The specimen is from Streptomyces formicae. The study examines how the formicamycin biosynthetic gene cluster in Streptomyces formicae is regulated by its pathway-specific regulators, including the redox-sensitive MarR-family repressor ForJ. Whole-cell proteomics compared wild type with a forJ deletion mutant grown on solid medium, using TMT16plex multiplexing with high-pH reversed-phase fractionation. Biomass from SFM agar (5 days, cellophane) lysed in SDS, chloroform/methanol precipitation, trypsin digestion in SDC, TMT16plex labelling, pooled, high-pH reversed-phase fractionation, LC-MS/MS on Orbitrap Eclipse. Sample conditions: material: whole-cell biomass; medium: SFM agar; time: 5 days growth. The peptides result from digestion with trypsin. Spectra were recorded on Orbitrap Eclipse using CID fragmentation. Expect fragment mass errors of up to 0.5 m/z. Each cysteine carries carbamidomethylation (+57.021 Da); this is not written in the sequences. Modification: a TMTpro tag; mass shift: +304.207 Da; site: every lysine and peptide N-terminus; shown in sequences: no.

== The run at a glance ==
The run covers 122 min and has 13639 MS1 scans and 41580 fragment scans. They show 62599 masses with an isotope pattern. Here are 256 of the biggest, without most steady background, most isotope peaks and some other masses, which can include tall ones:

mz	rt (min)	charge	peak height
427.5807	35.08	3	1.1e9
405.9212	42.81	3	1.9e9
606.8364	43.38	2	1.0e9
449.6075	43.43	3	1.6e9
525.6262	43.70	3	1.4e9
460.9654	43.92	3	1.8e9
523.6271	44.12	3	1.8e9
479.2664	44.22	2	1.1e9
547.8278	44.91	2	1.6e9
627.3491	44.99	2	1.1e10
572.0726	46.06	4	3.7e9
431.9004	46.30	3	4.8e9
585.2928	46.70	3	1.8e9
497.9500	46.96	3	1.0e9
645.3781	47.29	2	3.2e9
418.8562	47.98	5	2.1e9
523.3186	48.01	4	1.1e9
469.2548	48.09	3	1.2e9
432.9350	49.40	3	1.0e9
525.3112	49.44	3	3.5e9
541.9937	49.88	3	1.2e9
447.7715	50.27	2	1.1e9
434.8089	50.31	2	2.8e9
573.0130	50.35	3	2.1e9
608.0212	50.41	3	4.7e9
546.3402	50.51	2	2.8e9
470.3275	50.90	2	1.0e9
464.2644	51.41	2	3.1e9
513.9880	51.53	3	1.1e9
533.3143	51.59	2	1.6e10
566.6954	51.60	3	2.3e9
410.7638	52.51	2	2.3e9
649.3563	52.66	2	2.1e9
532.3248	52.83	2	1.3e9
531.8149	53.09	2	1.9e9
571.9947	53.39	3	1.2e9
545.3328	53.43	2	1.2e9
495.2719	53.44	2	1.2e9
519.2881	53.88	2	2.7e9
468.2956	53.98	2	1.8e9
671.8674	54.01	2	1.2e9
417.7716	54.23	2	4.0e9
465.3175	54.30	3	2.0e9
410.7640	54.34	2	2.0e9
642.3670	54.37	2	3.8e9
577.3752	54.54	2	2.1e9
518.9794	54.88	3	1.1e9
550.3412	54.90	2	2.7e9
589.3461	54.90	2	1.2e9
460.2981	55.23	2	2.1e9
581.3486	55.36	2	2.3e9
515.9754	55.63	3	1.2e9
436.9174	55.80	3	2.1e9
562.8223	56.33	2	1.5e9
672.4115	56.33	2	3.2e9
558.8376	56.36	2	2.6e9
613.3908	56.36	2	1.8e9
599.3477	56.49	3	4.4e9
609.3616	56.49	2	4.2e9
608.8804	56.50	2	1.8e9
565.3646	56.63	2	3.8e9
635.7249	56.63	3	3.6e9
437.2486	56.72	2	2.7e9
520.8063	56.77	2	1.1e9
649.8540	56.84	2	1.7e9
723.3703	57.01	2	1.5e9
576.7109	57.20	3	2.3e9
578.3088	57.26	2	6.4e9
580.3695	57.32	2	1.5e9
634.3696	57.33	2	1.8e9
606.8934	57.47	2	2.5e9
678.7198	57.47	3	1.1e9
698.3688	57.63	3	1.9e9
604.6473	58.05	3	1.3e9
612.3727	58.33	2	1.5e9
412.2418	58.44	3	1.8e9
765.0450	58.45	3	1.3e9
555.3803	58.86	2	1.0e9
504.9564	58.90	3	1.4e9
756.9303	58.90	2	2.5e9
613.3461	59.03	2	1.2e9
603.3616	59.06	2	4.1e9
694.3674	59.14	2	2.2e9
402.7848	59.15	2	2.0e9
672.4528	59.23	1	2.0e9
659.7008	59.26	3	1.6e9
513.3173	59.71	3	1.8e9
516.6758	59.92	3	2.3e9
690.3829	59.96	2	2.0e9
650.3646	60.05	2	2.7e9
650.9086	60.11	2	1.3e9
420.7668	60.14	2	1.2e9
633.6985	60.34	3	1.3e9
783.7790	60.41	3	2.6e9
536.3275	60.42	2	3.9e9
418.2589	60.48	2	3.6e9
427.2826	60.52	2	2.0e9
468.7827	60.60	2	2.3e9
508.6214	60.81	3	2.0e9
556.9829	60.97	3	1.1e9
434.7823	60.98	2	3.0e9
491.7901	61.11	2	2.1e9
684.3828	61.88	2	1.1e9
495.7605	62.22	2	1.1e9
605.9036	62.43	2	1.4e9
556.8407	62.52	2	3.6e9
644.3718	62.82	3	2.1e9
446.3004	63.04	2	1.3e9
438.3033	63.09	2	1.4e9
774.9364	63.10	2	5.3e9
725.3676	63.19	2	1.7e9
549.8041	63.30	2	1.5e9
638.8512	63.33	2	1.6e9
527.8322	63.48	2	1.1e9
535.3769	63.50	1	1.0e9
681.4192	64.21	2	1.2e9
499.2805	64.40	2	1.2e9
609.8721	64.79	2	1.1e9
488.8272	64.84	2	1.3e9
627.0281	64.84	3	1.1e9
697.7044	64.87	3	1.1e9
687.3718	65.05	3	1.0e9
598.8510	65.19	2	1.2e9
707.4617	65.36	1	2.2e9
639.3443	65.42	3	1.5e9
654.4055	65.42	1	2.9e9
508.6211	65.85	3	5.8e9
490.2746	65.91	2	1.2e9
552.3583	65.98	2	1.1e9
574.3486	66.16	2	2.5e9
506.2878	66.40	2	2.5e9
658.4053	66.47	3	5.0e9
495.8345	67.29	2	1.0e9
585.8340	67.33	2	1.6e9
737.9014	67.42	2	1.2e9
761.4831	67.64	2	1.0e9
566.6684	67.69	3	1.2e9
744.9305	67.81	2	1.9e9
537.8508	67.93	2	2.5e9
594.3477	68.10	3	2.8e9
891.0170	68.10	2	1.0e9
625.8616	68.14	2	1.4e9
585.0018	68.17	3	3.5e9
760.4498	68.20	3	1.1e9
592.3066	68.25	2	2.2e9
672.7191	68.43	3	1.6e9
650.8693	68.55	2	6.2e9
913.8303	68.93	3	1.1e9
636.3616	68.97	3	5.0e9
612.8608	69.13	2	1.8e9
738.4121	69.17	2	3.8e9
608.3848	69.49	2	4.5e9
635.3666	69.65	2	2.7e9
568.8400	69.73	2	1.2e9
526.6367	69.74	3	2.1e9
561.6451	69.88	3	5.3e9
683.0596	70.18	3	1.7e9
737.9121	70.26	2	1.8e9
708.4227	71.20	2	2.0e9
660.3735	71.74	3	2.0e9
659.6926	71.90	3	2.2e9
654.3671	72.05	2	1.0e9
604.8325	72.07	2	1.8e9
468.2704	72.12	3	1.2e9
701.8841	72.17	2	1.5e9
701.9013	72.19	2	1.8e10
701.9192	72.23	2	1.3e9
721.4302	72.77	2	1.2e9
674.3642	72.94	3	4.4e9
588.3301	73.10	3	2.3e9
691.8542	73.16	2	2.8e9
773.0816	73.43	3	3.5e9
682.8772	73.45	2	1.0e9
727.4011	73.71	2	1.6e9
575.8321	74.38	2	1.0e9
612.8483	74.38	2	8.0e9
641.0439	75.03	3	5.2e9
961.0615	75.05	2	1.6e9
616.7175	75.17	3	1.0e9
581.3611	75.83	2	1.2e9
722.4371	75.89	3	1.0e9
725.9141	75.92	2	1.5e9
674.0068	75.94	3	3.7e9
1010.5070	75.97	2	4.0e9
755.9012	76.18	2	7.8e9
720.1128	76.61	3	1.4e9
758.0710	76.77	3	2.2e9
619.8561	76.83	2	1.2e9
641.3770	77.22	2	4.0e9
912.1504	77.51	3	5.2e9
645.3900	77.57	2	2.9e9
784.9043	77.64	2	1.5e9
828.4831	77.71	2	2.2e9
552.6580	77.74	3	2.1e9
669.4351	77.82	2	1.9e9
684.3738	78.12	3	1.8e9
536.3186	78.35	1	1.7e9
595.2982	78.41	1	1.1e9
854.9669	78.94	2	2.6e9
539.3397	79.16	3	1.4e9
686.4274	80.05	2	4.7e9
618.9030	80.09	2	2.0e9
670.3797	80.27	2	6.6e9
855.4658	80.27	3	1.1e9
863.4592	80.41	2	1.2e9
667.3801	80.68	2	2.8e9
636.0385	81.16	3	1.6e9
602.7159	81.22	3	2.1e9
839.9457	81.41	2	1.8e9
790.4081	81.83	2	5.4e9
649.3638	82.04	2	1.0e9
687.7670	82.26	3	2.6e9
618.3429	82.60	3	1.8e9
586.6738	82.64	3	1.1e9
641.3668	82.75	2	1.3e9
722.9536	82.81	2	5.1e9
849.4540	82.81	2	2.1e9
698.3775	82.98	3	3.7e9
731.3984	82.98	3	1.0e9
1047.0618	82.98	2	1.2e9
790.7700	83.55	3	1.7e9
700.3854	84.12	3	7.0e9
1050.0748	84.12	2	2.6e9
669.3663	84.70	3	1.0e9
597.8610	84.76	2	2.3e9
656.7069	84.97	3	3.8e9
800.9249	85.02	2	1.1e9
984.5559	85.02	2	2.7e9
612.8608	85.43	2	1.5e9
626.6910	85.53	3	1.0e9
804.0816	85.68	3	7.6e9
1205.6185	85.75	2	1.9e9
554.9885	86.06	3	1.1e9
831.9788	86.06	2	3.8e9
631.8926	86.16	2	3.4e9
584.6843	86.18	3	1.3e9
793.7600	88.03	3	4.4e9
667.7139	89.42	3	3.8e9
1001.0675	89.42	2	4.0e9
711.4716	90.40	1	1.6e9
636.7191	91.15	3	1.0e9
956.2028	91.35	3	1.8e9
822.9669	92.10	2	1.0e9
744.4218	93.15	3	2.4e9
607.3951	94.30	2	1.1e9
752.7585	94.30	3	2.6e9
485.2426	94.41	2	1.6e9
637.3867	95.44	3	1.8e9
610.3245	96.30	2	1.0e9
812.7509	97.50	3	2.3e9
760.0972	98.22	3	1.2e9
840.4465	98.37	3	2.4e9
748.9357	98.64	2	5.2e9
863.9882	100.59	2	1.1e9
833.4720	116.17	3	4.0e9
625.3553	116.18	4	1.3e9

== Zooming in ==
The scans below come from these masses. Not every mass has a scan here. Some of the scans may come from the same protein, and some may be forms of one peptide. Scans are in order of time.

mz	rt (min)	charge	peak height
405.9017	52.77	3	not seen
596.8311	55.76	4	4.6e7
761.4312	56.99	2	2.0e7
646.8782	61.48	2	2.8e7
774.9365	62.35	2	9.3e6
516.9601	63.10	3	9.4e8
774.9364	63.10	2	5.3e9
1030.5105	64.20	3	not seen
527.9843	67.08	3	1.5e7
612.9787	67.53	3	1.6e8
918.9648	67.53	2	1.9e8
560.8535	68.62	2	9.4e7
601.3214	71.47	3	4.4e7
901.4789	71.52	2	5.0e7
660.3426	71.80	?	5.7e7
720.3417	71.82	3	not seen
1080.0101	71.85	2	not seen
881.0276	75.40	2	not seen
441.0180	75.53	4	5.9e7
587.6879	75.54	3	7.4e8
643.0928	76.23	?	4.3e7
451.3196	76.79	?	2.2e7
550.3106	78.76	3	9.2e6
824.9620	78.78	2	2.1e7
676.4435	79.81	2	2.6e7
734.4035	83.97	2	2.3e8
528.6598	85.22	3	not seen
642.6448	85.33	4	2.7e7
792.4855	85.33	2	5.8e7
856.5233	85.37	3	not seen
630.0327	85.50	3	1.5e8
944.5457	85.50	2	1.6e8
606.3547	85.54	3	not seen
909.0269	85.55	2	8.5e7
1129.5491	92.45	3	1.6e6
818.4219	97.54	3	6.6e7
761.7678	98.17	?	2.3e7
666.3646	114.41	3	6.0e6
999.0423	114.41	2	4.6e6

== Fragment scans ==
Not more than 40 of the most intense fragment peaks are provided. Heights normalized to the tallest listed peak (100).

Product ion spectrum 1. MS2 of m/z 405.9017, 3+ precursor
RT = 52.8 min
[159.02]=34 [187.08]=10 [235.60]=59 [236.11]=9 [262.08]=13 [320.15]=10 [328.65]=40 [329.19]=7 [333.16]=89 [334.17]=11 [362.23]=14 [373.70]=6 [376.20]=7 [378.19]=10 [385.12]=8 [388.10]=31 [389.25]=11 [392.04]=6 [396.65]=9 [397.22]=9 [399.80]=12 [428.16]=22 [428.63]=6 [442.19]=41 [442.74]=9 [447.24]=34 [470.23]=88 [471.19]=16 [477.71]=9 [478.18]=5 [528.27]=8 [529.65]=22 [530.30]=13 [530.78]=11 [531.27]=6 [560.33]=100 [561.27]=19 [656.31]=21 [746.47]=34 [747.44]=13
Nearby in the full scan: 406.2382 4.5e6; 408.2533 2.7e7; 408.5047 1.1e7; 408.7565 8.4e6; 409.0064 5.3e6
Fragment ions: 560.33 is b_3, 333.16 is y_3, 470.23 is y_4, 235.60 is y_4^2, 442.19 is b_5^2, 328.65 is y_5^2, 159.02 is W immonium, 447.24 is b_2, 746.47 is b_4, 656.31 is y_5, 561.27 is b_3+i, 471.19 is y_4+i, 747.44 is b_4+i, 262.08 is y_2, 477.71 is b_6^2, 385.12 is y_6^2, 376.20 is b_1, 373.70 is b_4^2
Potential peptides:
* AALWHASR (firm, 99%)

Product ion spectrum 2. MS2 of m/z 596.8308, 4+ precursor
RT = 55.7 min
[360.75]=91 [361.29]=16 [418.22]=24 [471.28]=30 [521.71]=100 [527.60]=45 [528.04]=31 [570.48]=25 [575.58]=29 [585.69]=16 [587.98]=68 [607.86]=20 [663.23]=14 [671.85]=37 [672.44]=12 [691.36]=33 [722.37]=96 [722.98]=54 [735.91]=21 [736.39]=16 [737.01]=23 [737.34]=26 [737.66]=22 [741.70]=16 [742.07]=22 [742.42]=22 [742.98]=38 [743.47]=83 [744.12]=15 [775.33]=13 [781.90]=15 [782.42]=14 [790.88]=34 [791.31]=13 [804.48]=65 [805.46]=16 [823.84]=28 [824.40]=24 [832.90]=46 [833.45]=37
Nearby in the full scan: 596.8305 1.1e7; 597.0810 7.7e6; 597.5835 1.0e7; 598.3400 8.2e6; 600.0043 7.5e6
Fragment ions: 521.71 is b_7^2, 722.37 is y_9^2, 804.48 is b_5, 832.90 is b_12^2, 671.85 is y_8^2, 790.88 is y_10^2, 691.36 is b_4, 471.28 is b_6^2, 737.66 is b_14^3, 607.86 is y_7^2, 805.46 is b_5+i, 585.69 is b_8^2, 775.33 is b_11^2
Potential peptides:
* EVTGIHTQSYEDLKR (firm, 99%)

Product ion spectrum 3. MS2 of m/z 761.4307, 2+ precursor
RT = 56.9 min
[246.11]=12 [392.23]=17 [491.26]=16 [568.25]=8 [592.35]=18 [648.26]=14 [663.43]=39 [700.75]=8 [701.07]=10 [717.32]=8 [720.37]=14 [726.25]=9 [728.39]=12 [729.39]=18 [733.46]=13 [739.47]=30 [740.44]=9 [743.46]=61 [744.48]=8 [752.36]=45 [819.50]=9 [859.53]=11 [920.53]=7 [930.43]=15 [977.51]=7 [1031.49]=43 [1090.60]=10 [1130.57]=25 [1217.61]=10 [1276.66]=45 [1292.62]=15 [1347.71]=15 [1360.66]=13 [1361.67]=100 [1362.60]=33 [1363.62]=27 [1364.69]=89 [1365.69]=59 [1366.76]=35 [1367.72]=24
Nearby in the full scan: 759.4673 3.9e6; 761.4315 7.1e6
Fragment ions: 1276.66 is b_11, 752.36 is parent-H2O^2, 1031.49 is y_11, 663.43 is b_4, 1130.57 is y_12, 592.35 is b_3, 392.23 is b_1, 491.26 is b_2, 1347.71 is b_12, 930.43 is y_10, 246.11 is y_2, 859.53 is y_9, 1090.60 is b_9, 819.50 is b_6, 920.53 is b_7, 977.51 is b_8
Potential peptides:
* SVTAVGTGLGEAR (firm, 99%)

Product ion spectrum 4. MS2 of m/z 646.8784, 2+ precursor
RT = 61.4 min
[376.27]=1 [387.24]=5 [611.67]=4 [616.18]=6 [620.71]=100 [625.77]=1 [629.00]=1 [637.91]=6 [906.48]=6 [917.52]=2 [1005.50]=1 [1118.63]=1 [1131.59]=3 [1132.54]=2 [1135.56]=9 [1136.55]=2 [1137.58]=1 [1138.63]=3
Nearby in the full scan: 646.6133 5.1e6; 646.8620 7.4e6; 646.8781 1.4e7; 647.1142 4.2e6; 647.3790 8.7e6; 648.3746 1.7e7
Fragment ions: 906.48 is b_7, 637.91 is parent-H2O^2, 387.24 is y_3, 917.52 is y_9, 1118.63 is b_9, 1005.50 is b_8, 376.27 is b_1
Potential peptides:
* AGATVSDVLR (good, 90%)

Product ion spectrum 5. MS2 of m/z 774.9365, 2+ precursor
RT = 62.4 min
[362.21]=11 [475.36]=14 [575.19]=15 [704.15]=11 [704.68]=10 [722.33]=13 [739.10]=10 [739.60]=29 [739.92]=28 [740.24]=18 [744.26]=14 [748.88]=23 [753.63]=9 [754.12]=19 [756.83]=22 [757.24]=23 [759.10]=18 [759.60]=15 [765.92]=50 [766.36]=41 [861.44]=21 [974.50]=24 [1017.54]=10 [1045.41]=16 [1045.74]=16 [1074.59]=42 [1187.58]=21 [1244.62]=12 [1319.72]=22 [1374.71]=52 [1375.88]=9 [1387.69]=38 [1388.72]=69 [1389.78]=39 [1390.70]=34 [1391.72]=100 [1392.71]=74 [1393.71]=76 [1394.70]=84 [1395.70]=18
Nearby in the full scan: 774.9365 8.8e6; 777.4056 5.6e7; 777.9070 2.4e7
Fragment ions: 1374.71 is b_11, 765.92 is parent-H2O^2, 1074.59 is y_10, 974.50 is b_7, 1187.58 is y_11, 861.44 is b_6, 575.19 is y_5, 475.36 is b_2, 362.21 is b_1, 1017.54 is y_9, 1375.88 is b_11+i
Potential peptides:
* GLGSNQIASLER (firm, 99%)

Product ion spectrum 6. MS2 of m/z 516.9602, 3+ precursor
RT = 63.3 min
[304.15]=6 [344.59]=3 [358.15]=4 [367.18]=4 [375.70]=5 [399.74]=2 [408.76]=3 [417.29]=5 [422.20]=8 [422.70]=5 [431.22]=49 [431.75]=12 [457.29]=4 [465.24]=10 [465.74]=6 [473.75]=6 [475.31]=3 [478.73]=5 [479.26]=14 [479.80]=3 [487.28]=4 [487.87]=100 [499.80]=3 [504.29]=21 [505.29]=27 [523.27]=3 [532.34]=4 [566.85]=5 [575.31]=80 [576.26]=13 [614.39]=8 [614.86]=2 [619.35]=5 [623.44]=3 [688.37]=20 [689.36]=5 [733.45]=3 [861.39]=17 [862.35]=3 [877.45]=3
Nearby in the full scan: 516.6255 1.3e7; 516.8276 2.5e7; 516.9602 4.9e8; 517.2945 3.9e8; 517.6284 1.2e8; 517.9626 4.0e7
Same neutral mass as scan 5, at another charge. Shared peaks include that scan's b_2, b_6 and y_5.
Fragment ions: 487.87 is b_7^2, 575.31 is y_5, 431.22 is b_6^2, 504.29 is y_4, 688.37 is y_6, 861.39 is b_6, 479.26 is b_7-H2O^2 or b_7-NH3^2, 576.26 is y_5+i, 422.20 is b_6-H2O^2, 614.39 is b_10-H2O^2, 304.15 is y_2, 465.74 is y_8^2, 417.29 is y_3, 689.36 is y_6+i, 619.35 is b_4, 566.85 is b_9^2, 532.34 is b_3, 487.28 is y_4-NH3, 475.31 is b_2, 408.76 is y_7^2, 523.27 is b_8^2, 862.35 is b_6+i, 733.45 is b_5, 623.44 is b_10^2
Potential peptides:
* GLGSNQIASLER (firm, 99%)

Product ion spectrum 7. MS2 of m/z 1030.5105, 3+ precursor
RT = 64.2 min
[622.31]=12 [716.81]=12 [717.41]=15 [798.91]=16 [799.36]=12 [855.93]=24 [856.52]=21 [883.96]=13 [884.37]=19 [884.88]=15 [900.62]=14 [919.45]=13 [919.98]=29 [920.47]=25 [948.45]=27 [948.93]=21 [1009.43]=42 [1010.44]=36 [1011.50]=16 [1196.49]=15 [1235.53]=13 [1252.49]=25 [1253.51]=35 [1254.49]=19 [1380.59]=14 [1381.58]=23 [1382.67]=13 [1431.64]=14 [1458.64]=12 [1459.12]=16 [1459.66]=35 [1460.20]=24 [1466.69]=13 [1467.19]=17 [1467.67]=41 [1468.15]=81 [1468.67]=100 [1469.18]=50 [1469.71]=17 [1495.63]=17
Fragment ions: 1009.43 is y_11, 948.45 is b_12^2, 1252.49 is y_13, 884.37 is b_10^2, 1380.59 is y_15, 900.62 is b_2, 919.45 is b_11^2, 1235.53 is y_13-NH3, 1458.64 is b_23^2, 622.31 is y_6, 716.81 is b_7^2
Potential peptides:
* KYPNSSFYNGAGWGGSGESTSTAR (good, 90%)

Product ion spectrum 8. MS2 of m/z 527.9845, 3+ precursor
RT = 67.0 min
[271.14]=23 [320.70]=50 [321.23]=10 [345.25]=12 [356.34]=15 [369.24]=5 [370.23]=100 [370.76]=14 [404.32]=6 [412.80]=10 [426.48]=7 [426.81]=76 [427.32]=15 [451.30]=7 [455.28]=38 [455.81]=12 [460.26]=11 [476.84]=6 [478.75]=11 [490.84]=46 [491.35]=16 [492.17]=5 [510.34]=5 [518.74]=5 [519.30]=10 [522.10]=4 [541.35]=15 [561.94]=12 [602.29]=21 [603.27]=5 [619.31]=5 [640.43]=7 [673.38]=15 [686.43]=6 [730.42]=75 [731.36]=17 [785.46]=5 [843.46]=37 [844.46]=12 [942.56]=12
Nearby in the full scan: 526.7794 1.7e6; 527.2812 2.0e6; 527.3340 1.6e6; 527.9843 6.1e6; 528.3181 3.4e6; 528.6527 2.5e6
Fragment ions: 370.23 is b_4^2, 426.81 is b_5^2, 730.42 is y_8, 320.70 is b_3^2, 490.84 is b_7^2, 455.28 is b_6^2, 843.46 is y_9, 271.14 is b_2^2, 602.29 is y_6, 731.36 is y_8+i, 541.35 is b_2, 673.38 is y_7, 561.94 is b_9^2, 942.56 is y_10, 844.46 is y_9+i, 345.25 is y_3, 460.26 is y_4, 640.43 is b_3, 404.32 is b_1, 603.27 is y_6+i, 619.31 is b_10^2, 522.10 is parent-H2O^3
Potential peptides:
* VHVVLGAAADAVR (firm, 99%)

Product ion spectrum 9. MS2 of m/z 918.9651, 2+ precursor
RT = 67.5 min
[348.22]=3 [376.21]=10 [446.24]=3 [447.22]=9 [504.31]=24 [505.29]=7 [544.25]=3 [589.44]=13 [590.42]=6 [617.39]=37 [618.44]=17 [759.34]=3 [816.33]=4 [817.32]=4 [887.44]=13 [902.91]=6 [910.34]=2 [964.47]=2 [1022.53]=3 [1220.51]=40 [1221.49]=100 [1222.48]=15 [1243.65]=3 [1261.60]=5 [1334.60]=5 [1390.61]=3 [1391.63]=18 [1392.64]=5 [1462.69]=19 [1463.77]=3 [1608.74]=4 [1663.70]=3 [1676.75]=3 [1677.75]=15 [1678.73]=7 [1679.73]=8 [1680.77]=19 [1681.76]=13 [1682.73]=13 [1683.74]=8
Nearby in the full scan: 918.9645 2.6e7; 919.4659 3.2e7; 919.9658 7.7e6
Fragment ions: 1220.51 is y_11, 617.39 is b_4, 504.31 is b_3, 1391.63 is b_11, 618.44 is b_4+i, 589.44 is a_4, 376.21 is b_1, 447.22 is b_2, 505.29 is b_3+i, 1392.64 is b_11+i, 816.33 is y_8, 759.34 is y_7, 348.22 is a_1, 446.24 is y_4, 1390.61 is y_13
Potential peptides:
* AAGIPCFGPSEEAAR (firm, 99%)

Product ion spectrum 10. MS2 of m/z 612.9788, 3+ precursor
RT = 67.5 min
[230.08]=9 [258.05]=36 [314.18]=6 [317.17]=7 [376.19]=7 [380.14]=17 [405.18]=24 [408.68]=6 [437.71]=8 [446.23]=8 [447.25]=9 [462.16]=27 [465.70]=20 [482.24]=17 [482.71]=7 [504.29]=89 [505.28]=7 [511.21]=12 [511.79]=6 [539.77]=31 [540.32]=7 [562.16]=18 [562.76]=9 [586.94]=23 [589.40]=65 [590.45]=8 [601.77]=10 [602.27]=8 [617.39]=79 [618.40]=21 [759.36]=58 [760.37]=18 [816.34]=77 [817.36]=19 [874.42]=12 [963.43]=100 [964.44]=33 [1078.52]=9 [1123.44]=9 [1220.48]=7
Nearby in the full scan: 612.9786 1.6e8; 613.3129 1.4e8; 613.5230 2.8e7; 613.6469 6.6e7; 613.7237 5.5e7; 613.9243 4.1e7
The same neutral mass as scan 9, in a different charge state and at about the same time. The peaks in common include that scan's b_1, b_2, b_3, b_4, y_4, y_7, y_8 and y_11.
Fragment ions: 963.43 is y_9, 504.29 is b_3, 617.39 is b_4, 816.34 is y_8, 589.40 is a_4, 759.36 is y_7, 964.44 is y_9+i, 539.77 is b_8^2, 618.40 is b_4+i, 817.36 is y_8+i, 562.16 is y_10^2, 760.37 is y_7+i, 482.24 is y_9^2, 380.14 is y_7^2, 511.21 is b_7^2, 874.42 is b_6, 601.77 is y_11-H2O^2, 447.25 is b_2, 1123.44 is y_10, 1078.52 is b_8, 446.23 is y_4, 437.71 is b_6^2, 376.19 is b_1, 1220.48 is y_11, 505.28 is b_3+i, 317.17 is y_3, 408.68 is y_8^2
Potential peptides:
* AAGIPCFGPSEEAAR (firm, 99%)

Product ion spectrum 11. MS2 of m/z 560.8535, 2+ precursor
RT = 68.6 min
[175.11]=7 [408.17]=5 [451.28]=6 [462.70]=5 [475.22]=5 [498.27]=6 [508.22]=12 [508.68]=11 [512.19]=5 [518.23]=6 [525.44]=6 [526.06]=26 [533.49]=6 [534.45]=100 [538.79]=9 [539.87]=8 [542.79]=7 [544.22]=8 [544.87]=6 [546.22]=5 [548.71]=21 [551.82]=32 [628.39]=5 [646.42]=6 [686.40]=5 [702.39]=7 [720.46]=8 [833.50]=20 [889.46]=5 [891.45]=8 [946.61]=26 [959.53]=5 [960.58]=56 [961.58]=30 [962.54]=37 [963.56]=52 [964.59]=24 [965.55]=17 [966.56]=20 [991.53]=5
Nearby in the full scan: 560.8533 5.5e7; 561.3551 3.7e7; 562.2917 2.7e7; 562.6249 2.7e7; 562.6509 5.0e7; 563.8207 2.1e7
Fragment ions: 551.82 is parent-H2O^2, 946.61 is b_7, 833.50 is b_6, 720.46 is b_5, 702.39 is b_5-H2O, 175.11 is y_1, 646.42 is y_6, 475.22 is b_2, 628.39 is y_6-H2O
Potential peptides:
* GLGTSLLR (good, 90%)

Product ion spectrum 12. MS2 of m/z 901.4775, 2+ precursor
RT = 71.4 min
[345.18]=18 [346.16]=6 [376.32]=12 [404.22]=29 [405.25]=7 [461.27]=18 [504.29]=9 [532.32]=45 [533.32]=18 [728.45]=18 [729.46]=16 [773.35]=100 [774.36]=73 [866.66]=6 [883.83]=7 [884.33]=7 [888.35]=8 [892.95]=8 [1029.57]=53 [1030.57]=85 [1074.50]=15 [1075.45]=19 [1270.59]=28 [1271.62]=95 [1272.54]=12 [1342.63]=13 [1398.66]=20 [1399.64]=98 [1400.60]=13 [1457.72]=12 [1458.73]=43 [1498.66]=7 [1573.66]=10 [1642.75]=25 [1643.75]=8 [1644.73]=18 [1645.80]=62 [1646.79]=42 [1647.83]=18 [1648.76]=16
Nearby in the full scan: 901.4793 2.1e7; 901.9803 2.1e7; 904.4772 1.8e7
Fragment ions: 773.35 is y_8, 1029.57 is b_7, 532.32 is b_3, 404.22 is b_1, 1270.59 is y_12, 1398.66 is y_14, 461.27 is b_2, 728.45 is b_5, 533.32 is b_3+i, 345.18 is y_3, 1074.50 is y_10, 1342.63 is b_11, 376.32 is a_1, 1457.72 is b_12, 504.29 is a_3, 888.35 is y_9, 405.25 is b_1+i
Potential peptides:
* VGAPVWDGAGQDLGR (firm, 99%)

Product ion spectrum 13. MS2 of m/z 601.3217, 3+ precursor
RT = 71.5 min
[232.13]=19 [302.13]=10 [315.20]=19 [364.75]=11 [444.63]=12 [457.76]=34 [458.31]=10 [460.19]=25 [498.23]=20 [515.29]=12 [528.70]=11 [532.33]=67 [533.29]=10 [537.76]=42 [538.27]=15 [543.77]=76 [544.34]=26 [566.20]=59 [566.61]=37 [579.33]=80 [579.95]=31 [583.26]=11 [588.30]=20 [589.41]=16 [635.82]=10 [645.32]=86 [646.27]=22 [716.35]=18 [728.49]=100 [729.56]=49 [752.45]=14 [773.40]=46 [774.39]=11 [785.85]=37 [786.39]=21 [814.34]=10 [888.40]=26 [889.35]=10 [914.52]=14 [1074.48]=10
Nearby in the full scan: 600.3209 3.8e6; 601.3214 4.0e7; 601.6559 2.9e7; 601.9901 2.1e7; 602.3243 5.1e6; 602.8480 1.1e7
The same neutral mass as scan 12, at another charge and at about the same time. Shared peaks include scan 12's b_3, b_5, y_8, y_9 and y_10.
Fragment ions: 728.49 is b_5, 645.32 is y_6, 579.33 is b_9^2, 543.77 is b_8^2, 532.33 is b_3, 773.40 is y_8, 537.76 is y_10^2, 785.85 is b_13^2, 457.76 is b_6^2, 888.40 is y_9, 460.19 is y_4, 646.27 is y_6+i, 588.30 is y_5, 232.13 is y_2, 315.20 is b_4^2, 716.35 is y_7, 914.52 is b_6, 444.63 is y_9^2, 515.29 is b_7^2, 528.70 is y_10-H2O^2, 774.39 is y_8+i, 364.75 is b_5^2, 635.82 is y_12^2, 814.34 is b_14^2, 1074.48 is y_10, 889.35 is y_9+i, 533.29 is b_3+i
Potential peptides:
* VGAPVWDGAGQDLGR (firm, 99%)

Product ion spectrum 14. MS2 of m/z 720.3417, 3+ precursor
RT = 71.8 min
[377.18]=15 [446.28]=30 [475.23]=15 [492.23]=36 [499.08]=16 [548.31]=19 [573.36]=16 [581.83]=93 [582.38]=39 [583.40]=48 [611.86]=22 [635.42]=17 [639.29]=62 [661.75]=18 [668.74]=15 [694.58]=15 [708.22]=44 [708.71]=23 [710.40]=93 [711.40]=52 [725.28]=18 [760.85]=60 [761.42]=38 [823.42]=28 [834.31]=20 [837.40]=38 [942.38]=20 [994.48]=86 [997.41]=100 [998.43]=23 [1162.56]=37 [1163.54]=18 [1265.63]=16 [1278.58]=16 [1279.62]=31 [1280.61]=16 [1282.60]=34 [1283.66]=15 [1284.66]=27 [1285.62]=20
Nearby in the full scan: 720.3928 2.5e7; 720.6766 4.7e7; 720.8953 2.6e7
Fragment ions: 997.41 is b_6, 710.40 is y_6, 581.83 is y_11^2, 994.48 is y_9, 639.29 is y_5, 760.85 is b_12^2, 711.40 is y_6+i, 583.40 is b_8^2, 837.40 is b_5, 1162.56 is y_11, 492.23 is y_4, 823.42 is y_7, 998.43 is b_6+i, 611.86 is b_9^2, 834.31 is b_13^2, 942.38 is b_15^2, 548.31 is b_2, 1163.54 is y_11+i, 725.28 is b_11^2, 661.75 is y_12^2, 635.42 is b_3, 668.74 is b_10^2, 475.23 is y_4-NH3, 377.18 is y_3
Potential peptides:
* GWSSDCPAGNLAFDTTR (firm, 99%)

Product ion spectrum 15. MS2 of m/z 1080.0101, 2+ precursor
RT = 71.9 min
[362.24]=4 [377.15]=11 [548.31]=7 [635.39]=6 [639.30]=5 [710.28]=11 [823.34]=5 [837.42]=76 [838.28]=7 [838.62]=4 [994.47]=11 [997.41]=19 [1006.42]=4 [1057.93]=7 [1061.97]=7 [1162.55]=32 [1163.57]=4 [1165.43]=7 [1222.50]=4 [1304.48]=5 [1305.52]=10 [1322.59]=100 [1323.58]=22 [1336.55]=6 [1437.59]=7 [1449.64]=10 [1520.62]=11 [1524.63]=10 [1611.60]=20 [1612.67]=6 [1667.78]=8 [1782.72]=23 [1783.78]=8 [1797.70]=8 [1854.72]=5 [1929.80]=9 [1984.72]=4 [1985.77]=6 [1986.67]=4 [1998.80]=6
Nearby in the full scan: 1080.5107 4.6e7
Same neutral mass as scan 14, in a different charge state and at about the same time. The peaks in common include that scan's b_5, b_6, y_3, y_5, y_6, y_7, y_9 and y_11.
Fragment ions: 1322.59 is y_12, 837.42 is b_5, 1162.55 is y_11, 1782.72 is b_14, 1323.58 is y_12+i, 1611.60 is y_15, 997.41 is b_6, 1520.62 is b_12, 377.15 is y_3, 710.28 is y_6, 994.47 is y_9, 1305.52 is y_12-NH3, 1524.63 is y_14, 1449.64 is b_11, 1783.78 is b_14+i, 1797.70 is y_16, 1667.78 is b_13, 1165.43 is b_8, 548.31 is b_2, 838.28 is b_5+i, 1437.59 is y_13, 635.39 is b_3, 1336.55 is b_10, 1985.77 is b_16+i, 1612.67 is y_15+i, 823.34 is y_7, 1304.48 is y_12-H2O, 639.30 is y_5, 1163.57 is y_11+i, 1984.72 is b_16, 1222.50 is b_9, 362.24 is b_1
Potential peptides:
* GWSSDCPAGNLAFDTTR (firm, 99%)

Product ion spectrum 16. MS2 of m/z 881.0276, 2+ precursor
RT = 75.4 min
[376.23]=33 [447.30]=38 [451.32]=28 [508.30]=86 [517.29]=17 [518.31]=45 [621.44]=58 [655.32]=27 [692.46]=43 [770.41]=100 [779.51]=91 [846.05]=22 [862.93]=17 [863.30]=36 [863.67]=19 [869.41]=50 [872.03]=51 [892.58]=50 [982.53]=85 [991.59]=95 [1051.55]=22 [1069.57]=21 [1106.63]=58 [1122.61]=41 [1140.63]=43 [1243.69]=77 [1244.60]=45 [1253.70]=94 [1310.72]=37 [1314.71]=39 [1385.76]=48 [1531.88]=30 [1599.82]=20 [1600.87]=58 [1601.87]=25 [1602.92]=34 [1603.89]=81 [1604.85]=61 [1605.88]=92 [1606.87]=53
Fragment ions: 770.41 is b_5, 991.59 is y_7, 1253.70 is b_10, 779.51 is y_5, 508.30 is y_2, 982.53 is b_7, 1243.69 is y_9, 621.44 is y_3, 1106.63 is y_8, 872.03 is parent-H2O^2, 892.58 is y_6, 869.41 is b_6, 1385.76 is y_11, 1244.60 is y_9+i, 518.31 is b_3, 1140.63 is b_9, 692.46 is y_4, 1122.61 is b_9-H2O, 1314.71 is y_10, 447.30 is b_2, 1310.72 is b_11, 376.23 is b_1, 451.32 is y_1, 655.32 is b_4, 1051.55 is b_8-H2O, 1069.57 is b_8
Potential peptides:
* AAAHDVLSALGK (firm, 99%)

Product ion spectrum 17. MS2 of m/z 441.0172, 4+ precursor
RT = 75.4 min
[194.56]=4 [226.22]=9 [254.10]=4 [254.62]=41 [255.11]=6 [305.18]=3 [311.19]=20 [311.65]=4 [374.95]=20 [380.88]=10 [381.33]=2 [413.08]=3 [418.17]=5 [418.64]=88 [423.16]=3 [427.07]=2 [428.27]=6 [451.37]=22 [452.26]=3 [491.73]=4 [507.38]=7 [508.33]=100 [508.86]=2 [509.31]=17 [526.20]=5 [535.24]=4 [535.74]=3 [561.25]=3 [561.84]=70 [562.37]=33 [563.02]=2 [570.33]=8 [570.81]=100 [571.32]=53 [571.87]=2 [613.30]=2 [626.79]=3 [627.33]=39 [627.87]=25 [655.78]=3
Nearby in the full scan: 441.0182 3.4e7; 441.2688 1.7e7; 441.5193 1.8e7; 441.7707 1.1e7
Fragment ions: 508.33 is y_2, 570.81 is b_9^2, 561.84 is b_9-H2O^2, 627.33 is b_10^2, 451.37 is y_1, 311.19 is y_3^2, 226.22 is y_1^2, 452.26 is y_1+i
Potential peptides:
* AAAHDVLSALGK (firm, 98%)

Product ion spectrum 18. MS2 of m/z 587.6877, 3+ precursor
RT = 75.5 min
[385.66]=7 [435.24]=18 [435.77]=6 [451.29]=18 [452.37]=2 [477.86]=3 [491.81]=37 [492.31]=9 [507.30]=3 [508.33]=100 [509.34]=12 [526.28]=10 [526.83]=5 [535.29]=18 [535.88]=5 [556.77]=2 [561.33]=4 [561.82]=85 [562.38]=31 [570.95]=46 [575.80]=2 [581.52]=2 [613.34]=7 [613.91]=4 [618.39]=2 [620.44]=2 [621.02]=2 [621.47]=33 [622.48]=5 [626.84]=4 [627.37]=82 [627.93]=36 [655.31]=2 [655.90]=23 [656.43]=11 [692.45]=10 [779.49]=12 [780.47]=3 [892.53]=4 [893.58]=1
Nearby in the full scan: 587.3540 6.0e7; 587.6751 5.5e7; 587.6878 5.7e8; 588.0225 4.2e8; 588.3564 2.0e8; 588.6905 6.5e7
The same neutral mass as scan 16, at another charge and at about the same time. Shared peaks include that scan's y_1, y_2, y_3, y_4, y_5 and y_6.
Fragment ions: 508.33 is y_2, 561.82 is b_9-H2O^2, 627.37 is b_10^2, 570.95 is b_9^2, 491.81 is b_7^2, 621.47 is y_3, 655.90 is b_11^2, 435.24 is b_6^2, 451.29 is y_1, 535.29 is b_8^2, 509.34 is y_2+i, 779.49 is y_5, 692.45 is y_4, 526.28 is b_8-H2O^2, 613.34 is y_9-H2O^2, 385.66 is b_5^2, 892.53 is y_6, 780.47 is y_5+i, 452.37 is y_1+i, 893.58 is y_6+i
Potential peptides:
* AAAHDVLSALGK (firm, 99%)

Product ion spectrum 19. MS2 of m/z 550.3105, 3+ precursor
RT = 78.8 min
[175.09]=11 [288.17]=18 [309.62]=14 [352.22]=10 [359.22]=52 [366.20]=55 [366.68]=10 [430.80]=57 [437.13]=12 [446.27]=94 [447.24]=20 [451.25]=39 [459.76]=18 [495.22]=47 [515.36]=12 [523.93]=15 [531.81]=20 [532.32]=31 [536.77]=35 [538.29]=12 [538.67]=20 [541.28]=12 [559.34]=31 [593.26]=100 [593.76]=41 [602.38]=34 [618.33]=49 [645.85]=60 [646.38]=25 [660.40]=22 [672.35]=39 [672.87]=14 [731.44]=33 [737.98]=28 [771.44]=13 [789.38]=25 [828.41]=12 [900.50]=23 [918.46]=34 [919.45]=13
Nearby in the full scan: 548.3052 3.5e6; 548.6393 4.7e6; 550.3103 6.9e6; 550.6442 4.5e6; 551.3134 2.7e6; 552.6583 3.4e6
Fragment ions: 446.27 is y_4, 645.85 is b_9^2, 359.22 is y_3, 618.33 is b_3, 495.22 is b_6^2, 672.35 is b_10-H2O^2, 536.77 is b_7-H2O^2, 602.38 is b_8^2, 918.46 is y_8, 731.44 is b_4, 559.34 is y_5, 737.98 is b_11^2, 789.38 is y_7, 900.50 is y_8-H2O, 660.40 is y_6, 447.24 is y_4+i, 288.17 is y_2, 459.76 is y_8^2, 309.62 is b_3^2, 771.44 is y_7-H2O, 919.45 is y_8+i, 541.28 is y_5-H2O, 175.09 is y_1
Potential peptides:
* GQQIEETLSALR (firm, 99%)

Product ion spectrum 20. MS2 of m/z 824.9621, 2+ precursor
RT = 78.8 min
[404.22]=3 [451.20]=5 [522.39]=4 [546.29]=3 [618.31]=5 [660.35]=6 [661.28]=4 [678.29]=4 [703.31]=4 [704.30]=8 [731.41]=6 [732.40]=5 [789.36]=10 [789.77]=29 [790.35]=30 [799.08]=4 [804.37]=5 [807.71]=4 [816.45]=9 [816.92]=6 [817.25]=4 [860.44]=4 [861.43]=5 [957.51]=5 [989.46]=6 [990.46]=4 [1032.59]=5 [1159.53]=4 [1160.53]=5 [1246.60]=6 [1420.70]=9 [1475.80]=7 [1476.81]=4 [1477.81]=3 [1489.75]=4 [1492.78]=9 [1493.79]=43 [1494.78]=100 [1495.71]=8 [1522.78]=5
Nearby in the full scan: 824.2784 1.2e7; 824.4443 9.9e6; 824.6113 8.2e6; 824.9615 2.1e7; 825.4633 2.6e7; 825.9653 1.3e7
The same neutral mass as scan 19, in a different charge state and at about the same time. Shared peaks include scan 19's b_3, b_4, y_6 and y_7.
Fragment ions: 789.36 is y_7, 731.41 is b_4, 989.46 is b_6, 660.35 is y_6, 618.31 is b_3, 703.31 is a_4, 1159.53 is y_10, 990.46 is b_6+i, 860.44 is b_5
Potential peptides:
* GQQIEETLSALR (good, 90%)

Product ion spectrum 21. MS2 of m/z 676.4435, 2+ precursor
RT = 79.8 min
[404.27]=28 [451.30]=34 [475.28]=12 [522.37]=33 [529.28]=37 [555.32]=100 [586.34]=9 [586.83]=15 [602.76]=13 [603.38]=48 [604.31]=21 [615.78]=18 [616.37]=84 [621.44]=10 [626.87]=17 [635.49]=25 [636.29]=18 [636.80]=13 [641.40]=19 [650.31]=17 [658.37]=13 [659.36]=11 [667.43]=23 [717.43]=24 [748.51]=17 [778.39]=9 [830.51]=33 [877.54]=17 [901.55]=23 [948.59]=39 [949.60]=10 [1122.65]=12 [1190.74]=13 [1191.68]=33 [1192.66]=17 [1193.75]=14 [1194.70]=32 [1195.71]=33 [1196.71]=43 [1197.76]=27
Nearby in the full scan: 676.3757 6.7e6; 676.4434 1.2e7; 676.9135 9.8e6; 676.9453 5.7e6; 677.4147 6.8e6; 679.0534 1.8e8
Fragment ions: 948.59 is y_6, 451.30 is y_1, 830.51 is b_5, 522.37 is y_2, 404.27 is b_1, 635.49 is y_3, 717.43 is b_4, 901.55 is b_6, 667.43 is parent-H2O^2, 604.31 is b_3, 877.54 is y_5, 748.51 is y_4, 475.28 is b_2, 949.60 is y_6+i, 586.34 is b_3-H2O
Potential peptides:
* VAELLAK (firm, 99%)

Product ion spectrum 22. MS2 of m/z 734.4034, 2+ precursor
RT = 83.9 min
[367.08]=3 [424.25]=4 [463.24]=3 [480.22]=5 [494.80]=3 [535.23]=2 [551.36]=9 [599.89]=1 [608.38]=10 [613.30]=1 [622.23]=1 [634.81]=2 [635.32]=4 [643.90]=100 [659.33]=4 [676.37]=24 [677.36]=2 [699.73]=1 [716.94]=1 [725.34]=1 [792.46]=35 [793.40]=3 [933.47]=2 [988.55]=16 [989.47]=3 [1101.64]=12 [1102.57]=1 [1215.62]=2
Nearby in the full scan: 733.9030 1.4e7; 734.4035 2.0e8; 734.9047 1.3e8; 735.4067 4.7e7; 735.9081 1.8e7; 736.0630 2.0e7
Fragment ions: none
Potential peptides: unassigned

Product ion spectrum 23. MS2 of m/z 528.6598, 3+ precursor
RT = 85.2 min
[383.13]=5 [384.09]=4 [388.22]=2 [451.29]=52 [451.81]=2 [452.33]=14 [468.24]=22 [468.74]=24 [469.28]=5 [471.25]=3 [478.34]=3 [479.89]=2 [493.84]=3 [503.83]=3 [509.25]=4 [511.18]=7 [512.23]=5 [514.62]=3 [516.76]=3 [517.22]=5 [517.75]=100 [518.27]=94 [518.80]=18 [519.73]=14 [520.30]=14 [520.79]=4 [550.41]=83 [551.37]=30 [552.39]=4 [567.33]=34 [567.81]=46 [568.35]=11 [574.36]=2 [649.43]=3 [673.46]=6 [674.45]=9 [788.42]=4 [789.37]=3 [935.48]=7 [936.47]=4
Fragment ions: 517.75 is b_7^2, 550.41 is y_2, 451.29 is y_1, 567.81 is b_8^2, 551.37 is y_2+i, 468.74 is b_6^2, 935.48 is b_6, 673.46 is b_4, 788.42 is b_5, 936.47 is b_6+i, 649.43 is y_3, 574.36 is a_3
Potential peptides:
* LSPADFVVK (firm, 99%)

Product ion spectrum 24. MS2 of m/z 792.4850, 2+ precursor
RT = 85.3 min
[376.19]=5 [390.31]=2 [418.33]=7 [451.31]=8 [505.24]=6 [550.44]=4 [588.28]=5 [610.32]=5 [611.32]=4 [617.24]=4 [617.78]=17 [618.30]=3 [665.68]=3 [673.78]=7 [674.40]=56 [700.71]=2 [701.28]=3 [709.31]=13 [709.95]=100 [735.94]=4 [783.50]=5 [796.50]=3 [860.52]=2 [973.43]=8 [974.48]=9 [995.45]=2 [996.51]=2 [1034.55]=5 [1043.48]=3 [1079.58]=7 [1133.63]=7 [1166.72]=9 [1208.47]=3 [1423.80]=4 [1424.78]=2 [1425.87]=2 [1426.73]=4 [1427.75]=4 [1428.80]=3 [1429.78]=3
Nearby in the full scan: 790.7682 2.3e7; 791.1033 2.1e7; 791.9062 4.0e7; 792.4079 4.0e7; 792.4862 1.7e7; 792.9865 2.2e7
Fragment ions: 1166.72 is y_8, 451.31 is y_1, 1079.58 is y_7, 418.33 is b_1, 1133.63 is b_8, 505.24 is b_2, 783.50 is parent-H2O^2, 1034.55 is b_7, 550.44 is y_2, 796.50 is y_4, 390.31 is a_1
Potential peptides:
* LSPADFVVK (firm, 99%)

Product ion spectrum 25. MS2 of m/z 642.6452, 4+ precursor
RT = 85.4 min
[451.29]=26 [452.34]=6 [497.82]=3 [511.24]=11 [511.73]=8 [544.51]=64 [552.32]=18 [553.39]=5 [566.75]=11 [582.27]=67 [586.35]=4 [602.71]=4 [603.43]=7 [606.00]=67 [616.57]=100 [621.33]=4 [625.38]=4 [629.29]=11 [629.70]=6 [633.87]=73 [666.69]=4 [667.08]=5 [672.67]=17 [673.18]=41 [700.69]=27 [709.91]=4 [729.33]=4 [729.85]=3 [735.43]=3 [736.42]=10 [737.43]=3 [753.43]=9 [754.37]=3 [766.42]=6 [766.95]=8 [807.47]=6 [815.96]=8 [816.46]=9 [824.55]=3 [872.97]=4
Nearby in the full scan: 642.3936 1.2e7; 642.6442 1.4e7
Fragment ions: 451.29 is y_1, 552.32 is y_2, 736.42 is y_4-NH3, 816.46 is b_10^2, 753.43 is y_4, 766.42 is b_9^2, 452.34 is y_1+i, 553.39 is y_2+i, 709.91 is b_8^2, 621.33 is y_3-H2O, 735.43 is y_4-H2O, 824.55 is y_5, 754.37 is y_4+i
Potential peptides:
* KAADPDLVIVLANSTK (firm, 99%)

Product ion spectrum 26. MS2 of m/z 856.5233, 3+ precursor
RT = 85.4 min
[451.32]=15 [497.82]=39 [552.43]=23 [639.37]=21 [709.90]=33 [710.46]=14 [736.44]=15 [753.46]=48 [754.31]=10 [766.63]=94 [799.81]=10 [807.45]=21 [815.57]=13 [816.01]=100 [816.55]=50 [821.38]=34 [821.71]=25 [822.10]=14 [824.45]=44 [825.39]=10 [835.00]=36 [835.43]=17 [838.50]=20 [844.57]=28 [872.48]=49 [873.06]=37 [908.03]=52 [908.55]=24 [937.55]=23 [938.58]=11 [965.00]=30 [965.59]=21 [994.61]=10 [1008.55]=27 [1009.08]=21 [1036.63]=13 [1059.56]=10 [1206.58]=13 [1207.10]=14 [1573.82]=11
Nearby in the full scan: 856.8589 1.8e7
The same neutral mass as scan 25, in a different charge state and at about the same time. Shared peaks include that scan's b_8^2, b_9^2, b_10^2, y_1, y_2, y_4 and y_5.
Fragment ions: 816.01 is b_10^2, 766.63 is b_9^2, 908.03 is b_12^2, 872.48 is b_11^2, 753.46 is y_4, 824.45 is y_5, 497.82 is b_4^2, 709.90 is b_8^2, 965.00 is b_13^2, 1008.55 is b_14^2, 937.55 is y_6, 552.43 is y_2, 639.37 is y_3, 736.44 is y_4-NH3, 451.32 is y_1, 1036.63 is y_7, 1206.58 is b_6, 938.58 is y_6+i, 1573.82 is y_12, 1059.56 is b_15^2, 994.61 is b_4, 825.39 is y_5+i, 754.31 is y_4+i
Potential peptides:
* KAADPDLVIVLANSTK (firm, 99%)

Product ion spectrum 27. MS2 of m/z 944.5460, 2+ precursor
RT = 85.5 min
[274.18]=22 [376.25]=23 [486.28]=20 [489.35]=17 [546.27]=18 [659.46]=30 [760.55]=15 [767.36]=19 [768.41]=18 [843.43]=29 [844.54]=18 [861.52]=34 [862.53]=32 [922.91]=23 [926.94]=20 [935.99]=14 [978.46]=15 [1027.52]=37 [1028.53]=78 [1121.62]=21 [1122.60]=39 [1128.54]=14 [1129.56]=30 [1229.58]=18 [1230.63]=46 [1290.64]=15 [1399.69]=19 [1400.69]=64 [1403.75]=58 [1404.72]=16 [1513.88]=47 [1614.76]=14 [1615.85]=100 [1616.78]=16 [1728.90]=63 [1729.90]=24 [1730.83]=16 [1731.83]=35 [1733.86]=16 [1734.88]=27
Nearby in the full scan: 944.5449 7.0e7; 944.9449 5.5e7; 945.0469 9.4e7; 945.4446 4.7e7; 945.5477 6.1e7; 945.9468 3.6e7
Fragment ions: 1027.52 is y_9, 861.52 is b_6, 659.46 is b_4, 843.43 is b_6-H2O, 376.25 is b_1, 274.18 is y_2, 1121.62 is b_8, 486.28 is y_4, 767.36 is y_7, 1399.69 is y_13, 546.27 is b_3, 844.54 is b_6-H2O+i, 1229.58 is y_11, 489.35 is b_2, 760.55 is b_5, 1614.76 is b_13, 1128.54 is y_10
Potential peptides:
* ALGLTTPYPALPDVR (firm, 99%)

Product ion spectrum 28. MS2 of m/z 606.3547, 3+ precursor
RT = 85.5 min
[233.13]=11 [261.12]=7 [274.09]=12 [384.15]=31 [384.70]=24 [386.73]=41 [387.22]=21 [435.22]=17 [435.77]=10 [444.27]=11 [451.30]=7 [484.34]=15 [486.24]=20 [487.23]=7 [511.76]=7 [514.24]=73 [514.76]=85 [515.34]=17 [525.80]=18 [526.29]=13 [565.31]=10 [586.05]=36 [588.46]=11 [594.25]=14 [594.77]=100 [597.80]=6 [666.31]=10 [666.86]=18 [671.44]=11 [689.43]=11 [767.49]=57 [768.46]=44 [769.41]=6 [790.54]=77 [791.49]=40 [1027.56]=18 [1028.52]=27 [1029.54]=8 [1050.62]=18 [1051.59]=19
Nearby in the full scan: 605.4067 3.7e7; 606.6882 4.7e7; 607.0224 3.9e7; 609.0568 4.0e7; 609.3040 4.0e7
Compared with scan 27, the neutral mass is about 71.04 Da lighter. Recurring here: scan 27's y_2, y_4, y_7 and y_9. Shifted by that mass: that scan's b_4 to 588.46 (b_3 here), b_5 to 689.43 (b_4 here), b_6 to 790.54 (b_5 here), b_8 to 1050.62 (b_7 here).
Fragment ions: 514.76 is y_9^2, 790.54 is b_5, 767.49 is y_7, 791.49 is b_5+i, 384.15 is y_7^2, 486.24 is y_4, 666.86 is b_10^2, 525.80 is b_7^2, 1050.62 is b_7, 1027.56 is y_9, 274.09 is y_2, 444.27 is b_6^2, 689.43 is b_4, 671.44 is b_4-H2O, 588.46 is b_3, 487.23 is y_4+i
Potential peptides:
* LGLTTPYPALPDVR (firm, 99%)

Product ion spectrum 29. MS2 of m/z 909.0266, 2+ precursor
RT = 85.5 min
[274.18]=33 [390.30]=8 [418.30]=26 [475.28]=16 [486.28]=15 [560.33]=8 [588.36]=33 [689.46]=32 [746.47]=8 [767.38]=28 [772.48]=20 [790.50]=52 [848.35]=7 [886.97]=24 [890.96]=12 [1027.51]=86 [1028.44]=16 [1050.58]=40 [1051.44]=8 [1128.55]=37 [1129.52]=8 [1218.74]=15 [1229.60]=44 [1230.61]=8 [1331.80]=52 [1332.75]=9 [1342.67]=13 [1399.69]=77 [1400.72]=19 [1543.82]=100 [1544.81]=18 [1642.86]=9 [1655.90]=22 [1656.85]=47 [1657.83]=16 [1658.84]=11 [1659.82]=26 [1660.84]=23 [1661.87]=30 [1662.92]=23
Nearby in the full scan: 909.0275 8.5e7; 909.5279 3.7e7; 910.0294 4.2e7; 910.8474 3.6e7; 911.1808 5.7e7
Same neutral mass as scan 28, at another charge and at about the same time. Recurring here: scan 28's b_3, b_4, b_5, b_7, y_2, y_4, y_7 and y_9.
Fragment ions: 1543.82 is b_12, 1027.51 is y_9, 1399.69 is y_13, 790.50 is b_5, 1331.80 is b_10, 1229.60 is y_11, 1050.58 is b_7, 1128.55 is y_10, 588.36 is b_3, 274.18 is y_2, 689.46 is b_4, 767.38 is y_7, 418.30 is b_1, 772.48 is b_5-H2O, 1400.72 is y_13+i, 1544.81 is b_12+i, 1028.44 is y_9+i, 475.28 is b_2, 1218.74 is b_9, 486.28 is y_4, 1342.67 is y_12, 1642.86 is b_13, 1332.75 is b_10+i, 390.30 is a_1, 560.33 is a_3, 1230.61 is y_11+i, 1051.44 is b_7+i
Potential peptides:
* LGLTTPYPALPDVR (firm, 99%)

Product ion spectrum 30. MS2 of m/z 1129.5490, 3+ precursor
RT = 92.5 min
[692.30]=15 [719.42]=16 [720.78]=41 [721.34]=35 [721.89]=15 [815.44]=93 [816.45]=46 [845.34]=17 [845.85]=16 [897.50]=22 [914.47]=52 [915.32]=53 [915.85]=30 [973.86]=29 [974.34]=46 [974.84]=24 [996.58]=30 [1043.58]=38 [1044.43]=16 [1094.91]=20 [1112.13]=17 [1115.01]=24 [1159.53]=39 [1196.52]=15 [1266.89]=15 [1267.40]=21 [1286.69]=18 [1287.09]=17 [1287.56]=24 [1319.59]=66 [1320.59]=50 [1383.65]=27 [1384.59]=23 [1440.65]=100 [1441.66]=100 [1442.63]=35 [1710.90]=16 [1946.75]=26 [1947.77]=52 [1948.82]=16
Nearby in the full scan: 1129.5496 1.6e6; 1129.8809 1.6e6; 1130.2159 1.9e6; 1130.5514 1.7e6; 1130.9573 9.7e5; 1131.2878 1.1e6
Fragment ions: 1441.66 is y_13+i, 1440.65 is y_13, 815.44 is y_7, 1319.59 is b_9, 915.32 is b_15-H2O^2, 914.47 is y_8, 1320.59 is b_9+i, 816.45 is y_7+i, 974.34 is b_16^2, 720.78 is y_13^2, 1159.53 is b_8, 1043.58 is y_9, 996.58 is b_7, 1383.65 is y_12, 1946.75 is b_16, 1115.01 is y_21^2, 1384.59 is y_12+i, 897.50 is b_6, 845.34 is b_13^2, 1287.09 is b_22^2, 1044.43 is y_9+i, 1196.52 is y_22^2, 692.30 is y_12^2
Potential peptides:
* GAPYGFVYCPADSSAVGPGWEVPVEEVSR (good, 90%)

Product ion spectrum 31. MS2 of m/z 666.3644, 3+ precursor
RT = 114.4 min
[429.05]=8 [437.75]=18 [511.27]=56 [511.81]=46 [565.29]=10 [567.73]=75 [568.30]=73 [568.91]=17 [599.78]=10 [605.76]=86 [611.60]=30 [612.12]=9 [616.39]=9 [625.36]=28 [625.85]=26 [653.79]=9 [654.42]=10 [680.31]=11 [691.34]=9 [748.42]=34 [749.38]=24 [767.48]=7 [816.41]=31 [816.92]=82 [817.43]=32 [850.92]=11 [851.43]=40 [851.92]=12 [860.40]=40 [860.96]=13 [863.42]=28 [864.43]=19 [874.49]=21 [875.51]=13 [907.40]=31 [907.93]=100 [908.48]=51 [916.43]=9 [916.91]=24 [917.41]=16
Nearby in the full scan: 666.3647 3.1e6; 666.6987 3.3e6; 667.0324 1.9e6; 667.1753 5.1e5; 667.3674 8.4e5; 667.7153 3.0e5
Fragment ions: 816.92 is b_12^2, 567.73 is b_7^2, 860.40 is b_13^2, 748.42 is y_7, 863.42 is y_8, 625.36 is b_8^2, 874.49 is b_5, 864.43 is y_8+i, 875.51 is b_5+i, 691.34 is y_6, 616.39 is b_3, 916.43 is b_14^2, 653.79 is b_9^2
Potential peptides:
* VVIEEFLDGPEVSLF (good, 90%)

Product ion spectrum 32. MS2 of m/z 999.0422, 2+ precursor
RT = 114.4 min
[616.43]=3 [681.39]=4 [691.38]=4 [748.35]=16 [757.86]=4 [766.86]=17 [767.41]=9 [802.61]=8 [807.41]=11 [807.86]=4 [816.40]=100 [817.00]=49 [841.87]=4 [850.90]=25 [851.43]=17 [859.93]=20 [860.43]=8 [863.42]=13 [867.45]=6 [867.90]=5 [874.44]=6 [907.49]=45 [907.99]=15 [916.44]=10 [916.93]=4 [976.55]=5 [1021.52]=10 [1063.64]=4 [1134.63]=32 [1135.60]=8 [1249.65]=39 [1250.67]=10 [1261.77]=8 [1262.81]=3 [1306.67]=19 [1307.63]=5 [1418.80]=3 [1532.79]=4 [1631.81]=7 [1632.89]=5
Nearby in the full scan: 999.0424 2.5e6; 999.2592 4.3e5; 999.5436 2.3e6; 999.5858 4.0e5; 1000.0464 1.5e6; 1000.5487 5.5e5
The same neutral mass as scan 31, in a different charge state and at about the same time. The peaks in common include that scan's b_3, b_5, y_6, y_7 and y_8.
Fragment ions: 1249.65 is b_8, 1134.63 is b_7, 1306.67 is b_9, 748.35 is y_7, 863.42 is y_8, 1250.67 is b_8+i, 1021.52 is b_6, 1135.60 is b_7+i, 1631.81 is b_12, 874.44 is b_5, 1307.63 is b_9+i, 1632.89 is b_12+i, 976.55 is y_9, 691.38 is y_6, 1532.79 is b_11, 616.43 is b_3
Potential peptides:
* VVIEEFLDGPEVSLF (firm, 99%)

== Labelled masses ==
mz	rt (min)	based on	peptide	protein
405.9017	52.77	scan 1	AALWHASR	Ferritin-like domain-containing protein (A0A291QJV9)
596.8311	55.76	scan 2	EVTGIHTQSYEDLKR	Ferritin-like domain-containing protein (A0A291QJV9)
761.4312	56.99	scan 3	SVTAVGTGLGEAR	purD
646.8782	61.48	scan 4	AGATVSDVLR	Ferritin-like domain-containing protein (A0A291QJV9)
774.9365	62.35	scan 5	GLGSNQIASLER	Integration host factor (A0A291Q3H5)
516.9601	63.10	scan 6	GLGSNQIASLER	Integration host factor (A0A291Q3H5)
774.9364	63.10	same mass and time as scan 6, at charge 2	GLGSNQIASLER	Integration host factor (A0A291Q3H5)
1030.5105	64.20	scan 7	KYPNSSFYNGAGWGGSGESTSTAR	Large secreted protein (A0A291QN84)
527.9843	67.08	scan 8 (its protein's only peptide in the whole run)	VHVVLGAAADAVR	CTP:molybdopterin cytidylyltransferase (A0A291QJ78) (rests on one peptide)
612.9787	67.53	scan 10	AAGIPCFGPSEEAAR	purD
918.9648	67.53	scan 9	AAGIPCFGPSEEAAR	purD
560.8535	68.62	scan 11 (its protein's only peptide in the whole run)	GLGTSLLR	Lysine N-acyltransferase MbtK (A0A291QHF2) (rests on one peptide)
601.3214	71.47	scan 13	VGAPVWDGAGQDLGR	Transcriptional regulator, GntR family (A0A291QGN5)
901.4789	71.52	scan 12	VGAPVWDGAGQDLGR	Transcriptional regulator, GntR family (A0A291QGN5)
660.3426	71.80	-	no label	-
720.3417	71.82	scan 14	GWSSDCPAGNLAFDTTR	Large secreted protein (A0A291QN84)
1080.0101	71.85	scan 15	GWSSDCPAGNLAFDTTR	Large secreted protein (A0A291QN84)
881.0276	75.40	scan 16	AAAHDVLSALGK	Citrate synthase (A0A291Q874)
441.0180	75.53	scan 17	AAAHDVLSALGK	Citrate synthase (A0A291Q874)
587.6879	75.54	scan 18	AAAHDVLSALGK	Citrate synthase (A0A291Q874)
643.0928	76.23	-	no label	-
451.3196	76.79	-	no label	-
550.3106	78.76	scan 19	GQQIEETLSALR	Diaminobutyrate--2-oxoglutarate transaminase (A0A291Q5L6)
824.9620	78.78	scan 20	GQQIEETLSALR	Diaminobutyrate--2-oxoglutarate transaminase (A0A291Q5L6)
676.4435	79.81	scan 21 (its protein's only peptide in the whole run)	VAELLAK	FAD-dependent oxidoreductase (A0ABY3WV55) (rests on one peptide)
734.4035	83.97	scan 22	no label	-
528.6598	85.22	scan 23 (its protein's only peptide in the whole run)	LSPADFVVK	Riboflavin biosynthesis protein (A0A291QHB0) (rests on one peptide)
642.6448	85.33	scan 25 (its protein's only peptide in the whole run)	KAADPDLVIVLANSTK	Secreted protein (A0A291QN11) (rests on one peptide)
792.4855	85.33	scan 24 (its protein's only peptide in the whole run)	LSPADFVVK	Riboflavin biosynthesis protein (A0A291QHB0) (rests on one peptide)
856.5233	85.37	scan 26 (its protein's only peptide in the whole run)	KAADPDLVIVLANSTK	Secreted protein (A0A291QN11) (rests on one peptide)
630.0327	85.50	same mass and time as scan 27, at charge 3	ALGLTTPYPALPDVR	Short-chain dehydrogenase/reductase SDR (A0A291Q1X7)
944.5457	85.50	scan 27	ALGLTTPYPALPDVR	Short-chain dehydrogenase/reductase SDR (A0A291Q1X7)
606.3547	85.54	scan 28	LGLTTPYPALPDVR	Short-chain dehydrogenase/reductase SDR (A0A291Q1X7)
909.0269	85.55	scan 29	LGLTTPYPALPDVR	Short-chain dehydrogenase/reductase SDR (A0A291Q1X7)
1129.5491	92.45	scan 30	GAPYGFVYCPADSSAVGPGWEVPVEEVSR	Short-chain dehydrogenase/reductase SDR (A0A291Q1X7)
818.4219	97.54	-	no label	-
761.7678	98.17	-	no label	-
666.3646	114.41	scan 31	VVIEEFLDGPEVSLF	purD
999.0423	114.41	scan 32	VVIEEFLDGPEVSLF	purD

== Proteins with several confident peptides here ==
- Scans 1, 2 and 4: 3 peptides of Ferritin-like domain-containing protein (KY5_6707c, A0A291QJV9). These scans cover residues 13-22, 53-60 and 280-294 of its 324 residues.
- Scans 3, 9, 10, 31 and 32: 3 peptides of Phosphoribosylamine--glycine ligase (purD, A0A291QBS9). These scans cover residues 133-147, 221-235 and 425-437 of its 480 residues.
- Scans 7, 14 and 15: 2 peptides of Large secreted protein (KY5_7925, A0A291QN84). These scans cover residues 337-360 and 441-457 of its 1033 residues.
- Scans 27, 28, 29 and 30: 3 peptides of Short-chain dehydrogenase/reductase SDR (KY5_0701, A0A291Q1X7). These scans cover residues 68-96 and 189-203 of its 233 residues.